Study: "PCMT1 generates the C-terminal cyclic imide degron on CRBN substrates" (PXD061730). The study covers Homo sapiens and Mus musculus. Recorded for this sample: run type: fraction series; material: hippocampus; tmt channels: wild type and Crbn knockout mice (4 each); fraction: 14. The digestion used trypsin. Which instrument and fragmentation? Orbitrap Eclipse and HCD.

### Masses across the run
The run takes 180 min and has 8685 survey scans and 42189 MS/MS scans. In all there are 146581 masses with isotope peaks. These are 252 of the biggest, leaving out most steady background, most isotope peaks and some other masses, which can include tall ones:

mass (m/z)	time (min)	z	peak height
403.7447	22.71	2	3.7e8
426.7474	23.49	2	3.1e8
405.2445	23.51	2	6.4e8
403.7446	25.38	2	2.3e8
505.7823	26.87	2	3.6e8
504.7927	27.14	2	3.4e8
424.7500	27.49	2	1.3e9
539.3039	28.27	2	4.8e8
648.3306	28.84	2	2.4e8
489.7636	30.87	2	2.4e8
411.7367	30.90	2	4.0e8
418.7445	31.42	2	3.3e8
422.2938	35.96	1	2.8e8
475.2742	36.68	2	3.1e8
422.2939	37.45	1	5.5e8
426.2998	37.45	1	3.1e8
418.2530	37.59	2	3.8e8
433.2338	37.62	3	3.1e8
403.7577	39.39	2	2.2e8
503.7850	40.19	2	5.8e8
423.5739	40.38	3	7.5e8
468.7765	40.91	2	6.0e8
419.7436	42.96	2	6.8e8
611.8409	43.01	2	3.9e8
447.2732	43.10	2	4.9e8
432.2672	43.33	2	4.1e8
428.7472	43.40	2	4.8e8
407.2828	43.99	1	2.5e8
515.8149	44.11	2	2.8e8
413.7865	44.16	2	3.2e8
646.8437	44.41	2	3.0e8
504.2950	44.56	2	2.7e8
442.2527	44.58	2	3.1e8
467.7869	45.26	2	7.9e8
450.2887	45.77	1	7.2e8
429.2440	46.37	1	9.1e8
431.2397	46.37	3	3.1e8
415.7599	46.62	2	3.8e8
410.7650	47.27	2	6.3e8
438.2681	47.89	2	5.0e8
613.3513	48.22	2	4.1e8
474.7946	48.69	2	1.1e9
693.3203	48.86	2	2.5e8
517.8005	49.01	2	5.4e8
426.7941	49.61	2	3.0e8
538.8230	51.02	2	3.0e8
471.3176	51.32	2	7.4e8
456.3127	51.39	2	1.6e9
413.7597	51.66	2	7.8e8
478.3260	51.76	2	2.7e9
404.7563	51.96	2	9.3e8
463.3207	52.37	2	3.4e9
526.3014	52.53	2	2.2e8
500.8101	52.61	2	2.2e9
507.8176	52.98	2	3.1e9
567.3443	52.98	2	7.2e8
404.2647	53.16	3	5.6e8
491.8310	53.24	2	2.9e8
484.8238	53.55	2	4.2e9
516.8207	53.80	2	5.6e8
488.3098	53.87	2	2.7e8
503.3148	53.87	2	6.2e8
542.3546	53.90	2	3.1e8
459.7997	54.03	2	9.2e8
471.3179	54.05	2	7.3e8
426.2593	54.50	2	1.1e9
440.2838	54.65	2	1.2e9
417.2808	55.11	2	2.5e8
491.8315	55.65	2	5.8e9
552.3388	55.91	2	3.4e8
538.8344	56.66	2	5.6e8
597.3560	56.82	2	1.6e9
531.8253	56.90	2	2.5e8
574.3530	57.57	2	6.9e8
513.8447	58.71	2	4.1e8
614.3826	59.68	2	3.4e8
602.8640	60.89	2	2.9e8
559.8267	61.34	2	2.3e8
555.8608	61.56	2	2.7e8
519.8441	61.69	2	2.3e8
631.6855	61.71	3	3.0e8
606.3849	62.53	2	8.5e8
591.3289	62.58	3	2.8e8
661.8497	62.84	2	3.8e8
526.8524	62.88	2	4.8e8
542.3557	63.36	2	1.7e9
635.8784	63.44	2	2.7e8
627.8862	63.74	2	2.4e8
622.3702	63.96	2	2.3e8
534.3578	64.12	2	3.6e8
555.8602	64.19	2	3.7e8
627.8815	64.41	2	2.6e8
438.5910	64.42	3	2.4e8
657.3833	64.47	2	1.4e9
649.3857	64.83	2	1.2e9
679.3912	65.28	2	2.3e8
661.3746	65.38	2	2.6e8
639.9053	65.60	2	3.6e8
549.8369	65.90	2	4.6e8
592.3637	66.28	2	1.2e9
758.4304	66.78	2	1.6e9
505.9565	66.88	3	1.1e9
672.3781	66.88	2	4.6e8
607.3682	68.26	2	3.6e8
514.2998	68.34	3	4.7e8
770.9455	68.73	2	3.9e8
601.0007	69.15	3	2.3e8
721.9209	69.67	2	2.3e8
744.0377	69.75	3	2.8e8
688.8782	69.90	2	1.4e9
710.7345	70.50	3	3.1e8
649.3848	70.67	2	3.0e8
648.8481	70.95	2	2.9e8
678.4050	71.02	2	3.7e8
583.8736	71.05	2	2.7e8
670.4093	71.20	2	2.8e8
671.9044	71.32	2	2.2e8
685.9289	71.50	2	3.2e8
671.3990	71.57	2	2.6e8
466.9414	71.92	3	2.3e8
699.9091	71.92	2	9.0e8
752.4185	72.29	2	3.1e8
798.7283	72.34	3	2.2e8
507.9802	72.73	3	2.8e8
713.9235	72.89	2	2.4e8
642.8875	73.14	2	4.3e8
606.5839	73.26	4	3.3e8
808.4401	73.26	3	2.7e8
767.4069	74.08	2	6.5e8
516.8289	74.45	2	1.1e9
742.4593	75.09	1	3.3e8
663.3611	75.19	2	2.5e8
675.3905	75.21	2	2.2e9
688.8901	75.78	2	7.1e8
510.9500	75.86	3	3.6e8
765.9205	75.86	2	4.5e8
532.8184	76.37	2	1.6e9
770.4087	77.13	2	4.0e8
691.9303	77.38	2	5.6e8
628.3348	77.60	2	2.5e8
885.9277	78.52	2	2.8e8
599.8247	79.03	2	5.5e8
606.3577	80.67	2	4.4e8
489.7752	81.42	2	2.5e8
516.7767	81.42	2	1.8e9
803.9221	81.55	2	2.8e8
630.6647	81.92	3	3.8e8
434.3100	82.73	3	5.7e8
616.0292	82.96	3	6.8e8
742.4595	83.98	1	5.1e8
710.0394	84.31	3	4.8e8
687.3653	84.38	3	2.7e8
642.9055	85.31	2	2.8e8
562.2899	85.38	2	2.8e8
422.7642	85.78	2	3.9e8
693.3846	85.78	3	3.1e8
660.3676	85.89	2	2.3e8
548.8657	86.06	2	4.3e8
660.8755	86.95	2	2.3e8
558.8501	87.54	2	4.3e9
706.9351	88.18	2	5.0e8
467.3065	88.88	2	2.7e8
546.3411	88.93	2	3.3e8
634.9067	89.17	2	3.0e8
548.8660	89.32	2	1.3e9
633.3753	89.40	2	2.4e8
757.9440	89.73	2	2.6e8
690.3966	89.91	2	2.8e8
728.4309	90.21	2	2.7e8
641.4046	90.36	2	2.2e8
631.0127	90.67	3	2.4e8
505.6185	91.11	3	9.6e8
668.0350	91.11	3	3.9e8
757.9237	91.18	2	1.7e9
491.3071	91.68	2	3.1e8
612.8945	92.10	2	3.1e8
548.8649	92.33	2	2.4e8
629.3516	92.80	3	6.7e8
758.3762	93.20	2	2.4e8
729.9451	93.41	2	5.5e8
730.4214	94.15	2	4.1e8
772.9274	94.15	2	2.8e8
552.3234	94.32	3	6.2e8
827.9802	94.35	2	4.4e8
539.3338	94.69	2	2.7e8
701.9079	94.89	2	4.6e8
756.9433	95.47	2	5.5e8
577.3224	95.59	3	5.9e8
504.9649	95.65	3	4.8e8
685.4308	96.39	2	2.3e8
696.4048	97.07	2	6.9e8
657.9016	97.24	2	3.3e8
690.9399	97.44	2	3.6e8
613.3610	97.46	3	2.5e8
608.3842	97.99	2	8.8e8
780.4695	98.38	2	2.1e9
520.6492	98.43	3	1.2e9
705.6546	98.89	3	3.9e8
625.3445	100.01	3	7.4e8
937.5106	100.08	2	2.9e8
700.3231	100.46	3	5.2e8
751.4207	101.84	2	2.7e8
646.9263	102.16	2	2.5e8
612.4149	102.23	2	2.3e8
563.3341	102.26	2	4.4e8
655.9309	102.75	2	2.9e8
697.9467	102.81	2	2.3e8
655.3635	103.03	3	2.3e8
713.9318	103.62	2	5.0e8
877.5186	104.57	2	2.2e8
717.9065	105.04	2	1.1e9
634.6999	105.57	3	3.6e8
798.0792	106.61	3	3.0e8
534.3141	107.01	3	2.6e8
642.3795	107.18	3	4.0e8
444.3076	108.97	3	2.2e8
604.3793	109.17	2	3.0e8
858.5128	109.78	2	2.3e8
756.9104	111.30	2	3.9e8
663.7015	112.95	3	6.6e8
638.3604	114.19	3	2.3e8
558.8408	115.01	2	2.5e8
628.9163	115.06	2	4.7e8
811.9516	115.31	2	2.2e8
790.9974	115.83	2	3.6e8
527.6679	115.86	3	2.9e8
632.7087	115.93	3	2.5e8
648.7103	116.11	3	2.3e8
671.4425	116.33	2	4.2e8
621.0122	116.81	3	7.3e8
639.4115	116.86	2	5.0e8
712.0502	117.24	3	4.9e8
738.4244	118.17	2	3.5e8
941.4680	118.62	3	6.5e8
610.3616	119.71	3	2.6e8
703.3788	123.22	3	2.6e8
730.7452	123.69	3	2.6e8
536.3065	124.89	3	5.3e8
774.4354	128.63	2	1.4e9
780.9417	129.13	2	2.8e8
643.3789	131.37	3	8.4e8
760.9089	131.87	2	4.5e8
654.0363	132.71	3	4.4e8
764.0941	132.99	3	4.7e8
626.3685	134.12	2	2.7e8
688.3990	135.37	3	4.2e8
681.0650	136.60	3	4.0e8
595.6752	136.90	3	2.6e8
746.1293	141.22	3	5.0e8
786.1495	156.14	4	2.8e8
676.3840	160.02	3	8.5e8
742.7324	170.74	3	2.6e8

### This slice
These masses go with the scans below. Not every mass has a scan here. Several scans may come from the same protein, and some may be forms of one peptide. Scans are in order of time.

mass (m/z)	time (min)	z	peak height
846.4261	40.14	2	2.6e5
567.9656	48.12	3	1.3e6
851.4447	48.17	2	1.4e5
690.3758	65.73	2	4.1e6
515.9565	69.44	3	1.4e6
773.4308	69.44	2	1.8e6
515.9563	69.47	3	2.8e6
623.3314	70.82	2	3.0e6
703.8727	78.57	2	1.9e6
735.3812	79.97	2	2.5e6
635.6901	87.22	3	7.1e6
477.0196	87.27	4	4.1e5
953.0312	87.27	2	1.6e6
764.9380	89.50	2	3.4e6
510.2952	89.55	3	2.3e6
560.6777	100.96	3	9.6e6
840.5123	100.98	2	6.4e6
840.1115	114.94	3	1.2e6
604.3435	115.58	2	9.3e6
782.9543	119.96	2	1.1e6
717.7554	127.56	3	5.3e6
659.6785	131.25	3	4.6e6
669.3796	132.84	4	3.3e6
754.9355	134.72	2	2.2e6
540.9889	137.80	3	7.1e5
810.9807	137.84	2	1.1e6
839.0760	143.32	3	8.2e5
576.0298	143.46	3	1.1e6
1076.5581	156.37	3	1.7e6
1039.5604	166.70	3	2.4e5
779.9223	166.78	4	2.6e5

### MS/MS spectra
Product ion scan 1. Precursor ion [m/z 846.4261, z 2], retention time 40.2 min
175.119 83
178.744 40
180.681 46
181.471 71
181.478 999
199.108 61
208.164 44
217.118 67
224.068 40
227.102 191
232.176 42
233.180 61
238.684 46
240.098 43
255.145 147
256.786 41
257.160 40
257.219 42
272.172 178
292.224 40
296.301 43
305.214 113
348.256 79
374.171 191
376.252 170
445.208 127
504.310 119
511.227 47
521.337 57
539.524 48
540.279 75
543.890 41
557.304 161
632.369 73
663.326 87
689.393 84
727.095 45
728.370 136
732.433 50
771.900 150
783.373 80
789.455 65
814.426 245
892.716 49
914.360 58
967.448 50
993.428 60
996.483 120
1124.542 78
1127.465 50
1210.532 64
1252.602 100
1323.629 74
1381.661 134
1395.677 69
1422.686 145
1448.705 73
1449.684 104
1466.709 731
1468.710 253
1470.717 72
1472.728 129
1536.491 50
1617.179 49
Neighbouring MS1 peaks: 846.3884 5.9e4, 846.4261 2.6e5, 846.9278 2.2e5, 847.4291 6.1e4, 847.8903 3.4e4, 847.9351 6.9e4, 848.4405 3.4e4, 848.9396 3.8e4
Possible sequences:
1. (tmtpro)-AQQGQM(ox)GNPSTPR | 0.99
From: Serine/threonine-protein kinase LMTK1 (Aatk, Q80YE4)
Marked peaks: {"814.426": "prec-CH4SO(2+)", "272.172": "y2", "376.252": "b1", "557.304": "y5", "255.145": "y2-NH3", "728.370": "y7", "996.483": "y10-CH4SO", "504.310": "b2", "305.214": "whole tag", "1252.602": "y12-CH4SO", "689.393": "b4", "175.119": "y1", "348.256": "a1", "1124.542": "y11-CH4SO", "540.279": "y5-NH3", "632.369": "b3"}

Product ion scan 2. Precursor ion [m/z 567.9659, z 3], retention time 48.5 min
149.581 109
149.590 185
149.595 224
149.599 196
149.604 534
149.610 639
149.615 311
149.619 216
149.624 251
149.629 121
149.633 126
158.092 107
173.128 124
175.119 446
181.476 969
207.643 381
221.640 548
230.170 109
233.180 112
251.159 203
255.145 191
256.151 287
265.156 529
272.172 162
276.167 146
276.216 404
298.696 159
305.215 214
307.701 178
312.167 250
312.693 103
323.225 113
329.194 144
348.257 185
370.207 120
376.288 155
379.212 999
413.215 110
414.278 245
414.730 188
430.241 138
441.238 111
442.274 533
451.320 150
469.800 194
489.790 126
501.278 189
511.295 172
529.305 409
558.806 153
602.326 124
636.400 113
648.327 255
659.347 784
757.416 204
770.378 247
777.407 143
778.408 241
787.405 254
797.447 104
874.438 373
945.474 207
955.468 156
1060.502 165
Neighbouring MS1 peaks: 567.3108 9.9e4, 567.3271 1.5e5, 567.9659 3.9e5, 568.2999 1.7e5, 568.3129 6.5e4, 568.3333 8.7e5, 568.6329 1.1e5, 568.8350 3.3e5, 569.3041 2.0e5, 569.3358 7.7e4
Possible sequences:
1. (tmtpro)-HSLDASQGTATGPR | 0.99
From: Pyruvate dehydrogenase protein X component, mitochondrial (Pdhx, Q8BKZ9)
Marked peaks: {"379.212": "b4(2+)", "659.347": "y7", "221.640": "b1(2+)", "442.274": "b1", "265.156": "b2(2+)", "175.119": "y1", "529.305": "b2", "874.438": "y9", "256.151": "b2-H2O(2+)", "787.405": "y8", "312.167": "y3-NH3", "770.378": "y8-NH3", "414.278": "a1", "305.215": "whole tag", "945.474": "y10", "757.416": "b4", "255.145": "y2-NH3", "501.278": "y5", "414.730": "b5(2+)", "511.295": "b2-H2O", "1060.502": "y11", "272.172": "y2", "329.194": "y3", "430.241": "y4", "602.326": "y6", "370.207": "b4-H2O(2+)", "413.215": "y4-NH3", "158.092": "y1-NH3", "312.693": "b3-H2O(2+)"}

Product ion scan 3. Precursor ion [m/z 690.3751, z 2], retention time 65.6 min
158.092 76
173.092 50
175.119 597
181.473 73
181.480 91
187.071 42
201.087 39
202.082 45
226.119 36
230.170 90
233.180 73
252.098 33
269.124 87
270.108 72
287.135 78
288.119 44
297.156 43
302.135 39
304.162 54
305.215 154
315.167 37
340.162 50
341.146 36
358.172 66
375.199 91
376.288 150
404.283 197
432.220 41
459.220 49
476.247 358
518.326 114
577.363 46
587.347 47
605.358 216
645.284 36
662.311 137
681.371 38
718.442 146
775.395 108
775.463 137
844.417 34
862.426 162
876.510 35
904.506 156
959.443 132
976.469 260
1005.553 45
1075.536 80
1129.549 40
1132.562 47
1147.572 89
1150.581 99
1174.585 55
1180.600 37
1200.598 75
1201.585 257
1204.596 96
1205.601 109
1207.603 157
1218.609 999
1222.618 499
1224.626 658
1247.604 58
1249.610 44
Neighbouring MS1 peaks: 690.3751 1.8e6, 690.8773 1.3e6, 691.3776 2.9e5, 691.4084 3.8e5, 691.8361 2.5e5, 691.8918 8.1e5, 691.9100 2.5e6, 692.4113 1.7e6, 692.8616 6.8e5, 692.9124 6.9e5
Possible sequences:
1. (tmtpro)-VNSLGETAER | 0.99
From: Spectrin alpha chain, non-erythrocytic 1 (SPTAN1, Q13813, Homo sapiens)
Marked peaks: {"175.119": "y1", "476.247": "y4", "976.469": "y9", "605.358": "b3", "404.283": "b1", "862.426": "y8", "904.506": "b6", "305.215": "whole tag", "376.288": "a1", "718.442": "b4", "775.463": "b5", "662.311": "y6", "959.443": "y9-NH3", "518.326": "b2", "775.395": "y7", "375.199": "y3", "287.135": "y2-NH3", "158.092": "y1-NH3", "270.108": "int. GET-H2O", "358.172": "y3-NH3", "304.162": "y2", "173.092": "int. TA", "459.220": "y4-NH3", "587.347": "b3-H2O", "577.363": "a3", "1005.553": "b7", "202.082": "int. NS", "288.119": "int. GET", "297.156": "int. NSL-H2O", "187.071": "int. GE", "201.087": "int. AE", "302.135": "int. ETA", "681.371": "prec-H2O(2+)", "315.167": "int. NSL", "645.284": "y6-NH3", "876.510": "a6", "844.417": "y8-H2O"}

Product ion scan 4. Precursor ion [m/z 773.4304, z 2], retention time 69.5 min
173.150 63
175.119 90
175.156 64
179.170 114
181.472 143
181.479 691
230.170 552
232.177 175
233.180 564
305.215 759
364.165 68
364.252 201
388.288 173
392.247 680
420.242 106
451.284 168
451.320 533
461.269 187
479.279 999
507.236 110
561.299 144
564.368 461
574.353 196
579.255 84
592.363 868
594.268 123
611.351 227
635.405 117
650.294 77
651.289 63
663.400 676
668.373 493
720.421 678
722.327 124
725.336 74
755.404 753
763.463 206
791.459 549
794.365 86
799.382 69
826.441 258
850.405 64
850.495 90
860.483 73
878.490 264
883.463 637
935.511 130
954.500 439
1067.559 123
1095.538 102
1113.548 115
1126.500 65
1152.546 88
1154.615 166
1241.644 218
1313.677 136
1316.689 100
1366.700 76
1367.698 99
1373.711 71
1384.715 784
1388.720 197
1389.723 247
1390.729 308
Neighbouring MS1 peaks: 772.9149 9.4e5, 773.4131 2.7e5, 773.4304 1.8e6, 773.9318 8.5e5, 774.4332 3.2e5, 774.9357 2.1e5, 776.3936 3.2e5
Possible sequences:
1. (tmtpro)-SSLAGASGC(cam)K(tmtpro) | 0.99
From: DENN domain-containing protein 4B (Dennd4b, Q3U1Y4)
Marked peaks: {"479.279": "b2", "592.363": "b3", "305.215": "whole tag", "755.404": "y4", "392.247": "b1", "720.421": "b5", "663.400": "b4", "883.463": "y6", "791.459": "b6", "451.320": "y1", "668.373": "y3", "564.368": "a3", "954.500": "y7", "878.490": "b7", "826.441": "y5", "611.351": "y2", "763.463": "a6", "364.252": "a1", "574.353": "b3-H2O", "461.269": "b2-H2O", "451.284": "a2", "1154.615": "y9", "935.511": "b8", "635.405": "a4", "1095.538": "b9", "850.495": "a7", "860.483": "b7-H2O"}

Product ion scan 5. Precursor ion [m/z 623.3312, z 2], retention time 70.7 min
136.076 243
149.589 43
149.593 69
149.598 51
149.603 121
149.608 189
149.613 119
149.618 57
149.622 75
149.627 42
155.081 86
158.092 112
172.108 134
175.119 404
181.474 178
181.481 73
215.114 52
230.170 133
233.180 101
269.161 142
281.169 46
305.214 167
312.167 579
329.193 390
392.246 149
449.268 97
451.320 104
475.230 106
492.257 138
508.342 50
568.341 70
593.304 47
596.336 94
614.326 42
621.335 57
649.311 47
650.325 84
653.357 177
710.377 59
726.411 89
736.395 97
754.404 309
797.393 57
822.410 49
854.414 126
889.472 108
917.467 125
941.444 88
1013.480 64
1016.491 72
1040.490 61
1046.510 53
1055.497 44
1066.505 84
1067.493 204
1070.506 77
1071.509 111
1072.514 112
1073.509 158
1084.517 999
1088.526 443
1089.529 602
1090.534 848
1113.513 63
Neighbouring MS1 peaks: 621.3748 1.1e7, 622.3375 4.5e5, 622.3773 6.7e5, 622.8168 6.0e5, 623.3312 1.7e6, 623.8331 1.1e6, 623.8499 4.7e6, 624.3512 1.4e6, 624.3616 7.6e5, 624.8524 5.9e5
Possible sequences:
1. (tmtpro)-SGFGTYPGR | 0.99
From: Tripartite motif-containing protein 46 (Trim46, Q7TNM2)
Marked peaks: {"312.167": "y3-NH3", "175.119": "y1", "329.193": "y3", "754.404": "b5", "136.076": "immonium Y", "653.357": "b4", "305.214": "whole tag", "392.246": "b1", "492.257": "y4", "854.414": "y8", "917.467": "b6", "158.092": "y1-NH3", "889.472": "a6", "475.230": "y4-NH3", "449.268": "b2", "736.395": "b5-H2O", "596.336": "b3", "726.411": "a5", "650.325": "y6", "568.341": "a3", "797.393": "y7", "215.114": "y2-NH3", "593.304": "y5", "614.326": "prec-H2O(2+)"}

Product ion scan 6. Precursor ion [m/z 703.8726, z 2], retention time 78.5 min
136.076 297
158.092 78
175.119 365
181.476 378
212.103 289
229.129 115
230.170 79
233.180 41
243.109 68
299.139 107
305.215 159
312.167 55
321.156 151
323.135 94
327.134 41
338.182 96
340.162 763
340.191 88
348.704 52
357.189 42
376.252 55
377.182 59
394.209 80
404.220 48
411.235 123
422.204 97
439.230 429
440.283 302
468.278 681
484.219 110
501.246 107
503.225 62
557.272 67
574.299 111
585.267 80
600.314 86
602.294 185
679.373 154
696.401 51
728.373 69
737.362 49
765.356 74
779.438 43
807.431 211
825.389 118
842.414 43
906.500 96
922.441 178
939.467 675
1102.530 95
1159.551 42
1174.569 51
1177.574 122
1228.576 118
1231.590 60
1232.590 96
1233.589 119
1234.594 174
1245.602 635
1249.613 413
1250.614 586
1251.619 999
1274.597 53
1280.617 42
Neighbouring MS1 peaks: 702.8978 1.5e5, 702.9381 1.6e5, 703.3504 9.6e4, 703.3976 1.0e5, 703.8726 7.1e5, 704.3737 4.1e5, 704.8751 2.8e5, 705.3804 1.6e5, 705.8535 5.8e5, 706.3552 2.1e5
Possible sequences:
1. (tmtpro)-YPNQVYYR | 0.99
From: Major prion protein (Prnp, P04925)
Marked peaks: {"340.162": "int. PNQ", "468.278": "b1", "939.467": "y7", "439.230": "int. PNQV", "175.119": "y1", "440.283": "a1", "136.076": "immonium Y", "807.431": "b4", "602.294": "int. PNQVY", "922.441": "y7-NH3", "305.215": "whole tag", "679.373": "b3", "321.156": "y2-NH3", "825.389": "y6-NH3", "484.219": "y3-NH3", "501.246": "y3", "338.182": "y2", "906.500": "b5", "600.314": "y4", "158.092": "y1-NH3", "765.356": "int. PNQVYY", "728.373": "y5", "779.438": "a4", "842.414": "y6"}

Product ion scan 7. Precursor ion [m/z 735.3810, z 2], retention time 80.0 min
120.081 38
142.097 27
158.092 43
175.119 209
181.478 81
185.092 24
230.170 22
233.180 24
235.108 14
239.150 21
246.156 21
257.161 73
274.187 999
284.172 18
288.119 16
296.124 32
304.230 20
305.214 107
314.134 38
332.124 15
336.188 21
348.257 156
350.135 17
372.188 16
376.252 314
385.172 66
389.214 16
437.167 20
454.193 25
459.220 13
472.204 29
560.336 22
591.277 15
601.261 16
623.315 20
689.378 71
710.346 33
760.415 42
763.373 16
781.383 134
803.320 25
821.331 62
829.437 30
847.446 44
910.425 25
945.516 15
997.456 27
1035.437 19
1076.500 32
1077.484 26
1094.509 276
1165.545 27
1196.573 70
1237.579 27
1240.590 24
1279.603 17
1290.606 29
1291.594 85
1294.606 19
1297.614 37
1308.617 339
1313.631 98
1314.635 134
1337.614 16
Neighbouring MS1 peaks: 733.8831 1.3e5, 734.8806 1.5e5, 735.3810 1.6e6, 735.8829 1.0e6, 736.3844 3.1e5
Possible sequences:
1. (tmtpro)-APSEASFSDVR | 0.99
From: Conserved oligomeric Golgi complex subunit 3 (Cog3, Q8CI04)
Marked peaks: {"274.187": "y2", "376.252": "b1", "1094.509": "y10", "175.119": "y1", "348.257": "a1", "781.383": "y7", "305.214": "whole tag", "257.161": "y2-NH3", "689.378": "b4", "1196.573": "b9", "385.172": "int. PSEA", "847.446": "b6", "158.092": "y1-NH3", "760.415": "b5", "120.081": "immonium F", "314.134": "int. PSE", "710.346": "y6", "296.124": "int. PSE-H2O", "1076.500": "y10-H2O", "829.437": "b6-H2O", "472.204": "int. PSEAS", "997.456": "y9", "1077.484": "y10-NH3", "910.425": "y8", "185.092": "int. PS", "560.336": "b3", "437.167": "int. SFSD", "623.315": "y5", "350.135": "int. FSD", "372.188": "y3-NH3", "288.119": "int. SEA", "389.214": "y3", "763.373": "y7-H2O", "332.124": "int. FSD-H2O", "235.108": "int. SF", "459.220": "y4-NH3"}

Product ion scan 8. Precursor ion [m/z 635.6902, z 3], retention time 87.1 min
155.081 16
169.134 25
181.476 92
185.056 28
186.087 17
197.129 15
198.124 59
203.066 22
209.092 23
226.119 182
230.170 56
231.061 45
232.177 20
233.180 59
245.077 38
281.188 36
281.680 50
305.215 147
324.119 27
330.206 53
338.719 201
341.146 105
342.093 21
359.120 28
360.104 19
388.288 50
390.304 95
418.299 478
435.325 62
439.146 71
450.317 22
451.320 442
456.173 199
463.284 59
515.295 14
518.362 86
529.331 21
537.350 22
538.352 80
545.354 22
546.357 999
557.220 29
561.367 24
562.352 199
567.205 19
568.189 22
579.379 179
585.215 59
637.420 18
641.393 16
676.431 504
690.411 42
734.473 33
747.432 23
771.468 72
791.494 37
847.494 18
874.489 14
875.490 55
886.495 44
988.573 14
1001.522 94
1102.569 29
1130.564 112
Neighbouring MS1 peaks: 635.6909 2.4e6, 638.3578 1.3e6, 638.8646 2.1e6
Possible sequences:
1. (tmtpro)-LQPQDDEVPQK(tmtpro) | 0.99
From: mRNA cap guanine-N(7) methyltransferase (Rnmt, Q9D0L8)
Marked peaks: {"546.357": "b2", "676.431": "y3", "418.299": "b1", "451.320": "y1", "338.719": "y3(2+)", "456.173": "int. PQDD", "562.352": "y2-NH3", "226.119": "int. QP", "579.379": "y2", "305.215": "whole tag", "1130.564": "b7", "341.146": "int. PQD", "390.304": "a1", "1001.522": "b6", "518.362": "a2", "771.468": "b4", "198.124": "int. QP-CO", "585.215": "int. PQDDE", "330.206": "y3-NH3(2+)", "281.680": "y2-NH3(2+)", "231.061": "int. DD", "886.495": "b5", "245.077": "int. DE", "1102.569": "a7", "359.120": "int. QDD", "169.134": "int. VP-CO", "561.367": "y2-H2O", "203.066": "int. DD-CO", "529.331": "b2-NH3", "342.093": "int. DDE-H2O", "360.104": "int. DDE", "197.129": "int. VP"}

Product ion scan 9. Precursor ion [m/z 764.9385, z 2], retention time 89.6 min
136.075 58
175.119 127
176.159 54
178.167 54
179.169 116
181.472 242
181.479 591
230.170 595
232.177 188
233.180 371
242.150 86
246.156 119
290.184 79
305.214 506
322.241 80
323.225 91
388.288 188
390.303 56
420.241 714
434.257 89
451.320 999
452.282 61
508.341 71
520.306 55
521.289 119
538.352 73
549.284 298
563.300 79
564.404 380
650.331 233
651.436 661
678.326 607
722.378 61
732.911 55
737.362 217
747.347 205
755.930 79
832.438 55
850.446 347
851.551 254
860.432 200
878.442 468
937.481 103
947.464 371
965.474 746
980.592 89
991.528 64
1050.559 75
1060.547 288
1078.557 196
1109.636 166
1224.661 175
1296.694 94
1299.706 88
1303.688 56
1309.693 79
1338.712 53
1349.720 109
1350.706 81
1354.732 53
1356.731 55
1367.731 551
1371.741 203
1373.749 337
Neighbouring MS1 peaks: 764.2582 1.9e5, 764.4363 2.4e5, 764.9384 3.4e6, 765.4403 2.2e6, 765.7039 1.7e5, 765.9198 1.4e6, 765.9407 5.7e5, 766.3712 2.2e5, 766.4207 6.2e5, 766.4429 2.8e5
Possible sequences:
1. (tmtpro)-DEESLSLK(tmtpro) | 0.90
From: Multiple PDZ domain protein (Mpdz, Q8VBX6)
Marked peaks: {"451.320": "y1", "965.474": "b6", "420.241": "b1", "651.436": "y3", "678.326": "b3", "305.214": "whole tag", "878.442": "b5", "564.404": "y2", "947.464": "b6-H2O", "850.446": "a5", "549.284": "b2", "1060.547": "b7-H2O", "851.551": "y5", "650.331": "a3", "747.347": "b4-H2O", "860.432": "b5-H2O", "1078.557": "b7", "1109.636": "y7", "521.289": "a2", "937.481": "a6", "980.592": "y6", "755.930": "prec-H2O(2+)", "1050.559": "a7"}

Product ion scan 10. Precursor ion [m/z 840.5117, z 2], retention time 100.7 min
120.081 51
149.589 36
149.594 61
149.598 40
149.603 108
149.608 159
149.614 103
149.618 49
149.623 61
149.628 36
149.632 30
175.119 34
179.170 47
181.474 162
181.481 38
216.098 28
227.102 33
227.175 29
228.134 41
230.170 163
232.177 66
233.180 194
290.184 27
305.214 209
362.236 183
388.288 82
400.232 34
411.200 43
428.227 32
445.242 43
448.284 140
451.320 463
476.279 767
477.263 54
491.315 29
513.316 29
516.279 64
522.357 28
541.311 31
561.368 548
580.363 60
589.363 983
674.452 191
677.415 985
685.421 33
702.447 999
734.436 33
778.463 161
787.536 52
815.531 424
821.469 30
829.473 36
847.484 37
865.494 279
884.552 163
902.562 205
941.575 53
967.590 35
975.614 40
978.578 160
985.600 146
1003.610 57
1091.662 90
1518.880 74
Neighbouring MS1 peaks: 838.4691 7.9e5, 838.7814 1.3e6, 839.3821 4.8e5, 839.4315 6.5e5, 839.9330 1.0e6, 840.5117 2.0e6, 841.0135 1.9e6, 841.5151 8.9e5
Possible sequences:
1. (tmtpro)-GNIIISTPEK(tmtpro) | 0.99
From: U5 small nuclear ribonucleoprotein 200 kDa helicase (Snrnp200, Q6P4T2)
Marked peaks: {"702.447": "b4", "677.415": "y3", "589.363": "b3", "476.279": "b2", "561.368": "a3", "451.320": "y1", "815.531": "b5", "865.494": "y5", "305.214": "whole tag", "902.562": "b6", "674.452": "a4", "362.236": "b1", "884.552": "b6-H2O", "778.463": "y4", "978.578": "y6", "985.600": "b7-H2O", "448.284": "a2", "1091.662": "y7", "580.363": "y2", "1003.610": "b7", "787.536": "a5", "228.134": "int. NI", "975.614": "a7", "847.484": "y5-H2O", "685.421": "b4-NH3", "227.102": "int. PE", "227.175": "int. II"}

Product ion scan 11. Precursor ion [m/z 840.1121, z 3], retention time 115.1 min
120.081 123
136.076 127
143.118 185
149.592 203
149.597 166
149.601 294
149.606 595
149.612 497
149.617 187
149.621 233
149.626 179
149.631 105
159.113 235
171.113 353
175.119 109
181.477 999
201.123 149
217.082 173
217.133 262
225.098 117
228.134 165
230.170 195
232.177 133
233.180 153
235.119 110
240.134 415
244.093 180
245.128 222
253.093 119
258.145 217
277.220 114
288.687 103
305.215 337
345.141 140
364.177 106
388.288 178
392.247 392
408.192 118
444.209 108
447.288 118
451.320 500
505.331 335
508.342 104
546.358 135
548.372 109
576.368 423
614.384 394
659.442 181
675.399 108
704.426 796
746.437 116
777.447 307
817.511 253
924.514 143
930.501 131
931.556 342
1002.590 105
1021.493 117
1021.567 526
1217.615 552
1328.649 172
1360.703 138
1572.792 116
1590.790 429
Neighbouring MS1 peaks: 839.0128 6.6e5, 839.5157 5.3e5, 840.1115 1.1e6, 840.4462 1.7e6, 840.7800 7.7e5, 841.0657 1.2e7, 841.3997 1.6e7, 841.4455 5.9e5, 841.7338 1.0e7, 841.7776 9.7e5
Possible sequences:
1. (tmtpro)-SIAQLNAENDHPFYYK(tmtpro) | 0.99
From: Kininogen-1 (Kng1, O08677)
Marked peaks: {"704.426": "b4", "1021.567": "y5", "451.320": "y1", "576.368": "b3", "614.384": "y2", "392.247": "b1", "931.556": "b6", "305.215": "whole tag", "505.331": "b2", "777.447": "y3", "817.511": "b5", "924.514": "y4", "1360.703": "b10", "136.076": "immonium Y", "120.081": "immonium F", "408.192": "int. PFY", "548.372": "a3", "1002.590": "b7"}

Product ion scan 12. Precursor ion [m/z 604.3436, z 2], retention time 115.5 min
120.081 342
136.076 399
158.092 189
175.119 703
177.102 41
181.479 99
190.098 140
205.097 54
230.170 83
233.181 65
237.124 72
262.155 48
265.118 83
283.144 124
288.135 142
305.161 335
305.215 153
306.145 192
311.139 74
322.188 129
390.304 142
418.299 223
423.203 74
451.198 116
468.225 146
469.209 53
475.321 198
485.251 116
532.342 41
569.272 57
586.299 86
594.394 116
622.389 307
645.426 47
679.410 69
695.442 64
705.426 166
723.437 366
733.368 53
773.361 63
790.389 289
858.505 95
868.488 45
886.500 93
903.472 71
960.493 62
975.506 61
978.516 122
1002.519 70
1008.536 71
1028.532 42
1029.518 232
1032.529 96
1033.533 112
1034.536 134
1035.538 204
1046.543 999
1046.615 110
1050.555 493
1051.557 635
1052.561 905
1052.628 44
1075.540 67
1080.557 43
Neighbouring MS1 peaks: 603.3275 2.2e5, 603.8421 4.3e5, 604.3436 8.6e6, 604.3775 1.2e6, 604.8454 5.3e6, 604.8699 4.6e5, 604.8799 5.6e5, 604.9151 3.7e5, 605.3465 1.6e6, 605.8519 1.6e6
Possible sequences:
1. (tmtpro)-IGFTYFR | 0.99
From: Rho-associated protein kinase 2 (Rock2, P70336)
Marked peaks: {"175.119": "y1", "136.076": "immonium Y", "723.437": "b4", "120.081": "immonium F", "305.161": "y2-NH3", "622.389": "b3", "790.389": "y6", "418.299": "b1", "475.321": "b2", "306.145": "int. GFT", "158.092": "y1-NH3", "705.426": "b4-H2O", "305.215": "whole tag", "468.225": "y3-NH3", "288.135": "int. GFT-H2O", "390.304": "a1", "322.188": "y2", "283.144": "int. YF-CO", "485.251": "y3", "594.394": "a3", "858.505": "a5", "886.500": "b5", "586.299": "y4", "265.118": "int. TY", "311.139": "int. YF", "237.124": "int. TY-CO", "695.442": "a4", "773.361": "y6-NH3", "569.272": "y4-NH3", "205.097": "int. GF", "733.368": "y5", "469.209": "int. GFTY", "868.488": "b5-H2O", "177.102": "int. GF-CO"}

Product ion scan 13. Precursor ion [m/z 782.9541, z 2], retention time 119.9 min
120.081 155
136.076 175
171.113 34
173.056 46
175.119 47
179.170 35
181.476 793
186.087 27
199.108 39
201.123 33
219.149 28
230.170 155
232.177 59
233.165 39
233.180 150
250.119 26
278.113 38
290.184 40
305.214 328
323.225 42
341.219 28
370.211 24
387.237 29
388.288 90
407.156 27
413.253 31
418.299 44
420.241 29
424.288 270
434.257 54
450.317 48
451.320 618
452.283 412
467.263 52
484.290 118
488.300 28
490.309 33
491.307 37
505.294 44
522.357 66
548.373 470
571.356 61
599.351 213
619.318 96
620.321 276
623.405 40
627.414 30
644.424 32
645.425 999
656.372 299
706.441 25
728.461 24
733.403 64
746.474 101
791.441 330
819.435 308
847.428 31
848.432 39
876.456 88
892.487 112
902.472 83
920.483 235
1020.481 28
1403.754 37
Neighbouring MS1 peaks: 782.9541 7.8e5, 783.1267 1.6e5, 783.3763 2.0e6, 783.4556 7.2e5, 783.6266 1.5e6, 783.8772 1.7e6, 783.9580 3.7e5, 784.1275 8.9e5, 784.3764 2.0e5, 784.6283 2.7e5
Possible sequences:
1. (tmtpro)-FFGYTPPK(tmtpro) | 0.99
From: Histidine-rich glycoprotein (Hrg, Q9ESB3)
Marked peaks: {"645.425": "y3", "451.320": "y1", "548.373": "y2", "452.283": "b1", "791.441": "a4", "305.214": "whole tag", "819.435": "b4", "656.372": "b3", "424.288": "a1", "920.483": "b5", "599.351": "b2", "136.076": "immonium Y", "120.081": "immonium F", "892.487": "a5", "746.474": "y4", "902.472": "b5-H2O", "571.356": "a2", "199.108": "int. TP", "171.113": "int. TP-CO", "627.414": "y3-H2O", "728.461": "y4-H2O"}

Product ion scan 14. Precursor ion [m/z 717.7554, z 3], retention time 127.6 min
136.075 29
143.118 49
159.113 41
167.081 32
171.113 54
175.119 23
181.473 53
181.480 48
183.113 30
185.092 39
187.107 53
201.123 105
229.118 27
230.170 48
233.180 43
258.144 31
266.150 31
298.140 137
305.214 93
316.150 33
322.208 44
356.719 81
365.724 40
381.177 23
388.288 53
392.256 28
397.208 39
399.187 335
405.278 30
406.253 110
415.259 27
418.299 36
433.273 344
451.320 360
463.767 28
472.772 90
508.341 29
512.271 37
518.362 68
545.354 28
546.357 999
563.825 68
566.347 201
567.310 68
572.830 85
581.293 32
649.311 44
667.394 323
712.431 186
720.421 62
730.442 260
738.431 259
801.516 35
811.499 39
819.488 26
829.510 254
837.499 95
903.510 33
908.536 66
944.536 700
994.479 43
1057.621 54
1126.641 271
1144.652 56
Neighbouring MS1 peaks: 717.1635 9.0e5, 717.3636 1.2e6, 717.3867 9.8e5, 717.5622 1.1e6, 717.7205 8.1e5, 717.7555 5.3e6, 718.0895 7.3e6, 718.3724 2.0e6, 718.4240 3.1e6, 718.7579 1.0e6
Possible sequences:
1. (tmtpro)-QLPSVDISVAVATDK(tmtpro) | 0.99
From: Pyruvate dehydrogenase protein X component, mitochondrial (Pdhx, Q8BKZ9)
Marked peaks: {"546.357": "b2", "944.536": "b6", "451.320": "y1", "433.273": "b1", "399.187": "int. PSVD", "667.394": "y3", "1126.641": "b8-H2O", "730.442": "b4", "738.431": "y4", "829.510": "b5", "566.347": "y2", "712.431": "b4-H2O", "298.140": "int. DIS-H2O", "201.123": "int. IS", "837.499": "y5", "305.214": "whole tag", "518.362": "a2", "908.536": "y6", "720.421": "y4-H2O", "1144.652": "b8", "1057.621": "b7", "171.113": "int. VA", "187.107": "int. SV", "143.118": "int. VA-CO", "159.113": "int. SV-CO", "811.499": "b5-H2O", "185.092": "int. PS", "512.271": "int. PSVDI", "801.516": "a5", "316.150": "int. DIS", "167.081": "int. PS-H2O", "258.144": "int. SVA", "183.113": "int. IS-H2O", "405.278": "a1", "229.118": "int. DI", "819.488": "y5-H2O"}

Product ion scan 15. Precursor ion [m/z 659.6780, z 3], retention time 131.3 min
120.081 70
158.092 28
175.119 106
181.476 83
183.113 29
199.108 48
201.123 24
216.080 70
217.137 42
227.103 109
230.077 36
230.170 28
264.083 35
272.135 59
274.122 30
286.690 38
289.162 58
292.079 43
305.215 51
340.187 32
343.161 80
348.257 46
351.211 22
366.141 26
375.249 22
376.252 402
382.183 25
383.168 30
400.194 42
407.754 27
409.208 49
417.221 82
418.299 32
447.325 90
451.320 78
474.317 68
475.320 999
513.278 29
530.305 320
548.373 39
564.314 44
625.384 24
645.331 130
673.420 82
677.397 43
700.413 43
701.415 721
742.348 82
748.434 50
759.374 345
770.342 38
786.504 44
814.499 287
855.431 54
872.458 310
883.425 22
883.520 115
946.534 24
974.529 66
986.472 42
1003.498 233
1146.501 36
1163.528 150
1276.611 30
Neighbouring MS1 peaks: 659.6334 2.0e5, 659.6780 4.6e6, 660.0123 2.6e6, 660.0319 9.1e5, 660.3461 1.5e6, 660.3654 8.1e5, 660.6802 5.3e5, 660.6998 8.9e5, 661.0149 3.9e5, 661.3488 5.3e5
Possible sequences:
1. (tmtpro)-AVPELC(cam)MLNDLQNR | 0.99
From: Protein phosphatase 1 regulatory subunit 16A (Ppp1r16a, Q923M0)
Marked peaks: {"475.320": "b2", "701.415": "b4", "376.252": "b1", "759.374": "y6", "530.305": "y4", "872.458": "y7", "814.499": "b5", "1003.498": "y8", "1163.528": "y9", "645.331": "y5", "227.103": "int. PE", "175.119": "y1", "447.325": "a2", "742.348": "y6-NH3", "673.420": "a4", "417.221": "y3", "343.161": "int. LND", "974.529": "b6", "272.135": "y2-NH3", "289.162": "y2", "855.431": "y7-NH3", "305.215": "whole tag", "199.108": "int. PE-CO", "348.257": "a1", "786.504": "a5", "292.079": "int. C(cam)M", "400.194": "y3-NH3", "986.472": "y8-NH3", "230.077": "int. ND", "1146.501": "y9-NH3", "264.083": "int. C(cam)M-CO", "340.187": "int. PEL", "1276.611": "y10", "274.122": "int. LC(cam)", "513.278": "y4-NH3", "158.092": "y1-NH3", "946.534": "a6"}

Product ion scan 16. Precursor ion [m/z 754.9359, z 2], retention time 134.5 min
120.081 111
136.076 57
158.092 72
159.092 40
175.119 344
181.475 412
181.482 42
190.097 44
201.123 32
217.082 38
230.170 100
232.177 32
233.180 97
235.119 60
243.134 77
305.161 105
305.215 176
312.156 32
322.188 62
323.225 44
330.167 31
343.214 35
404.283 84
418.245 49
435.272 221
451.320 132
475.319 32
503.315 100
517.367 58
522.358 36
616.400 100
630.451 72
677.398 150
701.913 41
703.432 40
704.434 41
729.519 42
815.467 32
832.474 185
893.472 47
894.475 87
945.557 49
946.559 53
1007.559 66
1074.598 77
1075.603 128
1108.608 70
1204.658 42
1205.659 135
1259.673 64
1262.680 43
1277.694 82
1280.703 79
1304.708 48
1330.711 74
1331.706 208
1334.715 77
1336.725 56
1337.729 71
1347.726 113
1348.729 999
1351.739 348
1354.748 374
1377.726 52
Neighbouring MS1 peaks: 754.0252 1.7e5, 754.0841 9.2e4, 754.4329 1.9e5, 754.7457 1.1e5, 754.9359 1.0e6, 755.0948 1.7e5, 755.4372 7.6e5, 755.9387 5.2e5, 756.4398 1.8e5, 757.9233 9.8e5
Possible sequences:
1. (tmtpro)-PTLSEIELFR | 0.99
From: U5 small nuclear ribonucleoprotein 200 kDa helicase (Snrnp200, Q6P4T2)
Marked peaks: {"175.119": "y1", "435.272": "y3", "832.474": "b5", "305.215": "whole tag", "677.398": "y5", "120.081": "immonium F", "305.161": "y2-NH3", "616.400": "b3", "503.315": "b2", "1074.598": "b7", "158.092": "y1-NH3", "322.188": "y2", "946.559": "b6 M+1", "945.557": "b6", "418.245": "y3-NH3", "893.472": "y7", "703.432": "b4", "475.319": "a2", "312.156": "int. LSE-H2O", "330.167": "int. LSE"}

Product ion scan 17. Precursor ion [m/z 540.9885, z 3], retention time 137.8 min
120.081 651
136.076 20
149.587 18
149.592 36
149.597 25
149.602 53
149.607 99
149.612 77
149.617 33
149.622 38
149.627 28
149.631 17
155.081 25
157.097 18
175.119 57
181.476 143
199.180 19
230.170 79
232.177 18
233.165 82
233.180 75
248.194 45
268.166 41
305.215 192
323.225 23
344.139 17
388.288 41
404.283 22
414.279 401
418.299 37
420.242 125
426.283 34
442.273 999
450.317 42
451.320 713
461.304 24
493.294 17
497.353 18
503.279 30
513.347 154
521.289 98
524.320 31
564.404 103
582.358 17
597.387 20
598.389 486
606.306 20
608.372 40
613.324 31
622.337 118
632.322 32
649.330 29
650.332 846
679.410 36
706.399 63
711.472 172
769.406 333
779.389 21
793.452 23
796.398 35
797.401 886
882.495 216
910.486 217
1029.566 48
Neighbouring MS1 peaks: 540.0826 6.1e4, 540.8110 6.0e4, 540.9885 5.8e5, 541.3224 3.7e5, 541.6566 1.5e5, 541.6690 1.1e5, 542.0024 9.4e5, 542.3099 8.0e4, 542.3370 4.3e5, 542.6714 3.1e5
Possible sequences:
1. (tmtpro)-DTEFILFK(tmtpro) | 0.99
From: Conserved oligomeric Golgi complex subunit 3 (Cog3, Q8CI04)
Marked peaks: {"797.401": "b4", "650.332": "b3", "451.320": "y1", "120.081": "immonium F", "598.389": "y2", "769.406": "a4", "910.486": "b5", "882.495": "a5", "305.215": "whole tag", "711.472": "y3", "420.242": "b1", "622.337": "a3", "521.289": "b2", "632.322": "b3-H2O", "503.279": "b2-H2O", "779.389": "b4-H2O", "493.294": "a2"}

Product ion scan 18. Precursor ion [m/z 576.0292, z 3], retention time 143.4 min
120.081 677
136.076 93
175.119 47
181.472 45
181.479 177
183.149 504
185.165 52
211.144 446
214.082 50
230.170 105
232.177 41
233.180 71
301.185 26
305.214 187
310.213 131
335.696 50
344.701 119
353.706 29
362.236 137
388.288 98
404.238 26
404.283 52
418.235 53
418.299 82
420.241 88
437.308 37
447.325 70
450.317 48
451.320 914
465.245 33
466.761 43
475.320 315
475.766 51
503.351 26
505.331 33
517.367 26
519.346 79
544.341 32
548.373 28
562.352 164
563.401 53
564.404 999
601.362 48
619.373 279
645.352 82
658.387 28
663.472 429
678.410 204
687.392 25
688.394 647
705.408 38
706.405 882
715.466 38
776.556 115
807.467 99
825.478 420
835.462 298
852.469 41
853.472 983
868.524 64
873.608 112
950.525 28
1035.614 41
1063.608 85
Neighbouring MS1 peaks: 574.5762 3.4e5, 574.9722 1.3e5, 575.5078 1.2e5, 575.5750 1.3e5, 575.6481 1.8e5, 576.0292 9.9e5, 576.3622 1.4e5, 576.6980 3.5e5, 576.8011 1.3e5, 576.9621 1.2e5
Possible sequences:
1. (tmtpro)-GLSGSFPLVLK(tmtpro) | 0.99
From: Thyrotroph embryonic factor (Tef, Q9JLC6)
Marked peaks: {"564.404": "y2", "853.472": "b6", "451.320": "y1", "706.405": "b5", "120.081": "immonium F", "688.394": "b5-H2O", "183.149": "int. PL-CO", "211.144": "int. PL", "663.472": "y3", "825.478": "a6", "475.320": "b2", "835.462": "b6-H2O", "619.373": "b4", "678.410": "a5", "305.214": "whole tag", "562.352": "b3", "362.236": "b1", "310.213": "int. PLV", "776.556": "y4", "873.608": "y5", "1063.608": "b8", "447.325": "a2", "601.362": "b4-H2O", "1035.614": "a8", "437.308": "y5(2+)", "544.341": "b3-H2O", "950.525": "b7"}

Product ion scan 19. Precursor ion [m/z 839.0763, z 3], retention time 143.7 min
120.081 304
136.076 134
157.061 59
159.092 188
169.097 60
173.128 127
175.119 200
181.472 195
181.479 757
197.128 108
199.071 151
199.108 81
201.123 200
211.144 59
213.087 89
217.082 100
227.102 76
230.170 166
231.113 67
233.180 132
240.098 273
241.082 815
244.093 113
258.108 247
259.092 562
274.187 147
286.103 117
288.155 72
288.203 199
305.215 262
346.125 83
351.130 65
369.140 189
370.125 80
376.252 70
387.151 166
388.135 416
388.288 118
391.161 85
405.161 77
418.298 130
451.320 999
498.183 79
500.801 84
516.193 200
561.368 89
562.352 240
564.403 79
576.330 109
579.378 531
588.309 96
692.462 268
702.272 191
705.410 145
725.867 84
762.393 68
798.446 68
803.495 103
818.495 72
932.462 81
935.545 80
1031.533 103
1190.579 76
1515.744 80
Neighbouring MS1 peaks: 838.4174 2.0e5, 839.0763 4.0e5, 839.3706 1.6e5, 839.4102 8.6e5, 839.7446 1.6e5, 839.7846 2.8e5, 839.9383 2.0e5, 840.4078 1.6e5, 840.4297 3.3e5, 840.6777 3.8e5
Possible sequences:
1. (ac)-SEEQWVSLSSEEFDQLQK(tmtpro) | 0.90
From: Diacylglycerol kinase gamma (Dgkg, Q91WG7)
Marked peaks: {"451.320": "y1", "241.082": "b2-H2O", "259.092": "b2", "579.378": "y2", "388.135": "b3", "120.081": "immonium F", "240.098": "int. EQ-H2O", "692.462": "y3", "305.215": "whole tag", "258.108": "int. EQ", "562.352": "y2-NH3", "201.123": "int. SL", "516.193": "b4", "702.272": "b5", "369.140": "int. EEQ-H2O", "159.092": "immonium W", "387.151": "int. EEQ", "199.071": "int. SE-H2O", "173.128": "int. SL-CO", "244.093": "int. DQ", "803.495": "y4-NH3", "217.082": "int. SE", "561.368": "y2-H2O", "391.161": "int. FDQ", "346.125": "int. SEE", "370.125": "b3-H2O", "935.545": "y5", "498.183": "b4-H2O", "288.155": "int. SLS"}

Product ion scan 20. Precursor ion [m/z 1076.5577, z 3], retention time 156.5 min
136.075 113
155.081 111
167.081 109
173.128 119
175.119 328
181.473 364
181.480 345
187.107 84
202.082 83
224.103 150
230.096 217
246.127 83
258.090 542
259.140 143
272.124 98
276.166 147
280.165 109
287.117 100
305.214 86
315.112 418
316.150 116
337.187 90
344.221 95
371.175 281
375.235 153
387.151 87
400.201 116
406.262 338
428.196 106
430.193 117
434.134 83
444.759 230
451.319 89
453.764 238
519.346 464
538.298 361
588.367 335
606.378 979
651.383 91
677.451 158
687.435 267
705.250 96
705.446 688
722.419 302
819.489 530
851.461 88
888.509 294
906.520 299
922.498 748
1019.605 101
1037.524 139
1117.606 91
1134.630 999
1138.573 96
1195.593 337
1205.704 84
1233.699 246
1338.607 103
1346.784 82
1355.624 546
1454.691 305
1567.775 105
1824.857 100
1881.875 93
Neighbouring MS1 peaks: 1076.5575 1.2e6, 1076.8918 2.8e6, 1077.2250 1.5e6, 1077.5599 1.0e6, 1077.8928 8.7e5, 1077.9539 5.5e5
Possible sequences:
1. (tmtpro)-TLSVNSLDVLGPC(cam)LVC(cam)GTDAEAIYVTR | 0.99
From: Nucleoporin Nup43 (Nup43, P59235)
Marked peaks: {"1134.630": "b8", "606.378": "b3", "922.498": "y8", "705.446": "b4", "1355.624": "y12", "258.090": "int. PC(cam)", "819.489": "b5", "519.346": "b2", "315.112": "int. GPC(cam)", "538.298": "y4", "406.262": "b1", "1195.593": "y11", "588.367": "b3-H2O", "175.119": "y1", "1454.691": "y13", "722.419": "y6", "906.520": "b6", "888.509": "b6-H2O", "371.175": "int. PC(cam)L", "687.435": "b4-H2O", "1233.699": "b9", "230.096": "int. PC(cam)-CO", "677.451": "a4", "375.235": "y3", "276.166": "y2", "259.140": "y2-NH3", "1037.524": "y9", "430.193": "int. NSLD", "316.150": "int. SLD", "136.075": "immonium Y", "155.081": "int. GP", "428.196": "int. LGPC(cam)", "1567.775": "y14", "1338.607": "y12-NH3", "1019.605": "b7", "1824.857": "y16", "272.124": "int. AEA", "1138.573": "y10", "1881.875": "y17", "651.383": "y5", "1117.606": "b8-NH3", "851.461": "y7", "387.151": "int. DAEA", "305.214": "whole tag", "1205.704": "a9", "187.107": "int. SV", "434.134": "int. C(cam)GTD", "202.082": "int. NS", "1346.784": "b10"}

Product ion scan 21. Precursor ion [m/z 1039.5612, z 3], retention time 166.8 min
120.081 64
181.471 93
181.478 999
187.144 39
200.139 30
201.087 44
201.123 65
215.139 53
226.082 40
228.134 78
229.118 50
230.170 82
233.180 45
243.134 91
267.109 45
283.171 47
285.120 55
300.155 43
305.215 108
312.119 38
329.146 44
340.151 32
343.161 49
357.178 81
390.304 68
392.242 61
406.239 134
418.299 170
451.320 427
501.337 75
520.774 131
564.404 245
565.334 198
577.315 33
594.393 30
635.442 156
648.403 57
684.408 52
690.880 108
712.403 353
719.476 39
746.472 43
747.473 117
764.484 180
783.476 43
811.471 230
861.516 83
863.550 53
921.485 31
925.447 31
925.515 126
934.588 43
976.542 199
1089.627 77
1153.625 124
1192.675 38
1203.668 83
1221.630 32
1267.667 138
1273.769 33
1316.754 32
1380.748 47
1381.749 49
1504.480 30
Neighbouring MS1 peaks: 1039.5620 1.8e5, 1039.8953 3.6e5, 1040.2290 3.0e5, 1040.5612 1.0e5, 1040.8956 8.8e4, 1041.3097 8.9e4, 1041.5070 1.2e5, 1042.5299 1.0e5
Possible sequences:
1. (tmtpro)-LM(ox)FVNDINLENSTLEEAVEALK(tmtpro) | 0.99
From: Multiple PDZ domain protein (Mpdz, Q8VBX6)
Marked peaks: {"451.320": "y1", "712.403": "b3", "564.404": "y2", "811.471": "b4", "976.542": "b6-CH4SO", "565.334": "b2", "764.484": "y4", "418.299": "b1", "635.442": "y3", "1267.667": "b8", "925.515": "b5", "1153.625": "b7", "747.473": "b4-CH4SO", "305.215": "whole tag", "243.134": "int. LE", "1203.668": "b8-CH4SO", "861.516": "b5-CH4SO", "357.178": "int. NLE", "228.134": "int. IN", "1089.627": "b7-CH4SO", "501.337": "b2-CH4SO", "390.304": "a1", "201.123": "int. DI-CO", "120.081": "immonium F", "648.403": "b3-CH4SO", "863.550": "y5", "215.139": "int. TL", "684.408": "a3", "229.118": "int. DI", "343.161": "int. NDI", "1381.749": "b9 M+1", "1380.748": "b9", "201.087": "int. EA", "329.146": "int. VND", "783.476": "a4", "746.472": "y4-H2O", "934.588": "y6", "300.155": "int. EAV", "187.144": "int. TL-CO", "1192.675": "y8", "1316.754": "b9-CH4SO", "200.139": "int. IN-CO"}

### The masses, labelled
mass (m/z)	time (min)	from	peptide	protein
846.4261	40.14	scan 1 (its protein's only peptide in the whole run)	(tmtpro)-AQQGQM(ox)GNPSTPR	Aatk (rests on one peptide)
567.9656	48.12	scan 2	(tmtpro)-HSLDASQGTATGPR	Pdhx
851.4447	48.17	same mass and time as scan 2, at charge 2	(tmtpro)-HSLDASQGTATGPR	Pdhx
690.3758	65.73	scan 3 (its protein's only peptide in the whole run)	(tmtpro)-VNSLGETAER	SPTAN1 (rests on one peptide)
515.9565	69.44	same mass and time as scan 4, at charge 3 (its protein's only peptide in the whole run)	(tmtpro)-SSLAGASGC(cam)K(tmtpro)	Dennd4b (rests on one peptide)
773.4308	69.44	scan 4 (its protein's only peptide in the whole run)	(tmtpro)-SSLAGASGC(cam)K(tmtpro)	Dennd4b (rests on one peptide)
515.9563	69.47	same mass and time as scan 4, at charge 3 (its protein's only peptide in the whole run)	(tmtpro)-SSLAGASGC(cam)K(tmtpro)	Dennd4b (rests on one peptide)
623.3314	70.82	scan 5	(tmtpro)-SGFGTYPGR	Trim46
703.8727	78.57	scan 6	(tmtpro)-YPNQVYYR	Prnp
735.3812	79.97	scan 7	(tmtpro)-APSEASFSDVR	Cog3
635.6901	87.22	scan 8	(tmtpro)-LQPQDDEVPQK(tmtpro)	Rnmt
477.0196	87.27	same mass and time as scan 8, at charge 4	(tmtpro)-LQPQDDEVPQK(tmtpro)	Rnmt
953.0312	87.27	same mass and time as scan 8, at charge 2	(tmtpro)-LQPQDDEVPQK(tmtpro)	Rnmt
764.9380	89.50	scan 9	(tmtpro)-DEESLSLK(tmtpro)	Mpdz
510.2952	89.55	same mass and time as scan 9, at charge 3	(tmtpro)-DEESLSLK(tmtpro)	Mpdz
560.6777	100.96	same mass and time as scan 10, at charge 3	(tmtpro)-GNIIISTPEK(tmtpro)	Snrnp200
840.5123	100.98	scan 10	(tmtpro)-GNIIISTPEK(tmtpro)	Snrnp200
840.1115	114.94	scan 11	(tmtpro)-SIAQLNAENDHPFYYK(tmtpro)	Kng1
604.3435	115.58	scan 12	(tmtpro)-IGFTYFR	Rock2
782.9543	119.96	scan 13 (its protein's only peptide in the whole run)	(tmtpro)-FFGYTPPK(tmtpro)	Hrg (rests on one peptide)
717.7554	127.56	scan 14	(tmtpro)-QLPSVDISVAVATDK(tmtpro)	Pdhx
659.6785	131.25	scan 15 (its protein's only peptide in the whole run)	(tmtpro)-AVPELC(cam)MLNDLQNR	Ppp1r16a (rests on one peptide)
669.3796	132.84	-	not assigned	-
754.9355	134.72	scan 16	(tmtpro)-PTLSEIELFR	Snrnp200
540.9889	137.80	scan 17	(tmtpro)-DTEFILFK(tmtpro)	Cog3
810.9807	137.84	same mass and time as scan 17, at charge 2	(tmtpro)-DTEFILFK(tmtpro)	Cog3
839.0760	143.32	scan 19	(ac)-SEEQWVSLSSEEFDQLQK(tmtpro)	Dgkg
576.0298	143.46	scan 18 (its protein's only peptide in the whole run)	(tmtpro)-GLSGSFPLVLK(tmtpro)	Tef (rests on one peptide)
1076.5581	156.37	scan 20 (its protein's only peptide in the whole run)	(tmtpro)-TLSVNSLDVLGPC(cam)LVC(cam)GTDAEAIYVTR	Nup43 (rests on one peptide)
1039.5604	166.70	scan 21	(tmtpro)-LM(ox)FVNDINLENSTLEEAVEALK(tmtpro)	Mpdz
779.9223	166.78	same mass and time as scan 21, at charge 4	(tmtpro)-LM(ox)FVNDINLENSTLEEAVEALK(tmtpro)	Mpdz

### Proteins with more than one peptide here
- Scans 2 and 14: 2 peptides of Pyruvate dehydrogenase protein X component, mitochondrial (Pdhx, Q8BKZ9). These scans cover residues 195-208 and 357-371 of its 501 residues.
- Scans 7 and 17: 2 peptides of Conserved oligomeric Golgi complex subunit 3 (Cog3, Q8CI04). These scans cover residues 501-511 and 768-775 of its 820 residues.
- Scans 9 and 21: 2 peptides of Multiple PDZ domain protein (Mpdz, Q8VBX6). These scans cover residues 491-498 and 744-765 of its 2055 residues.
- Scans 10 and 16: 2 peptides of U5 small nuclear ribonucleoprotein 200 kDa helicase (Snrnp200, Q6P4T2). These scans cover residues 1007-1016 and 1422-1431 of its 2136 residues.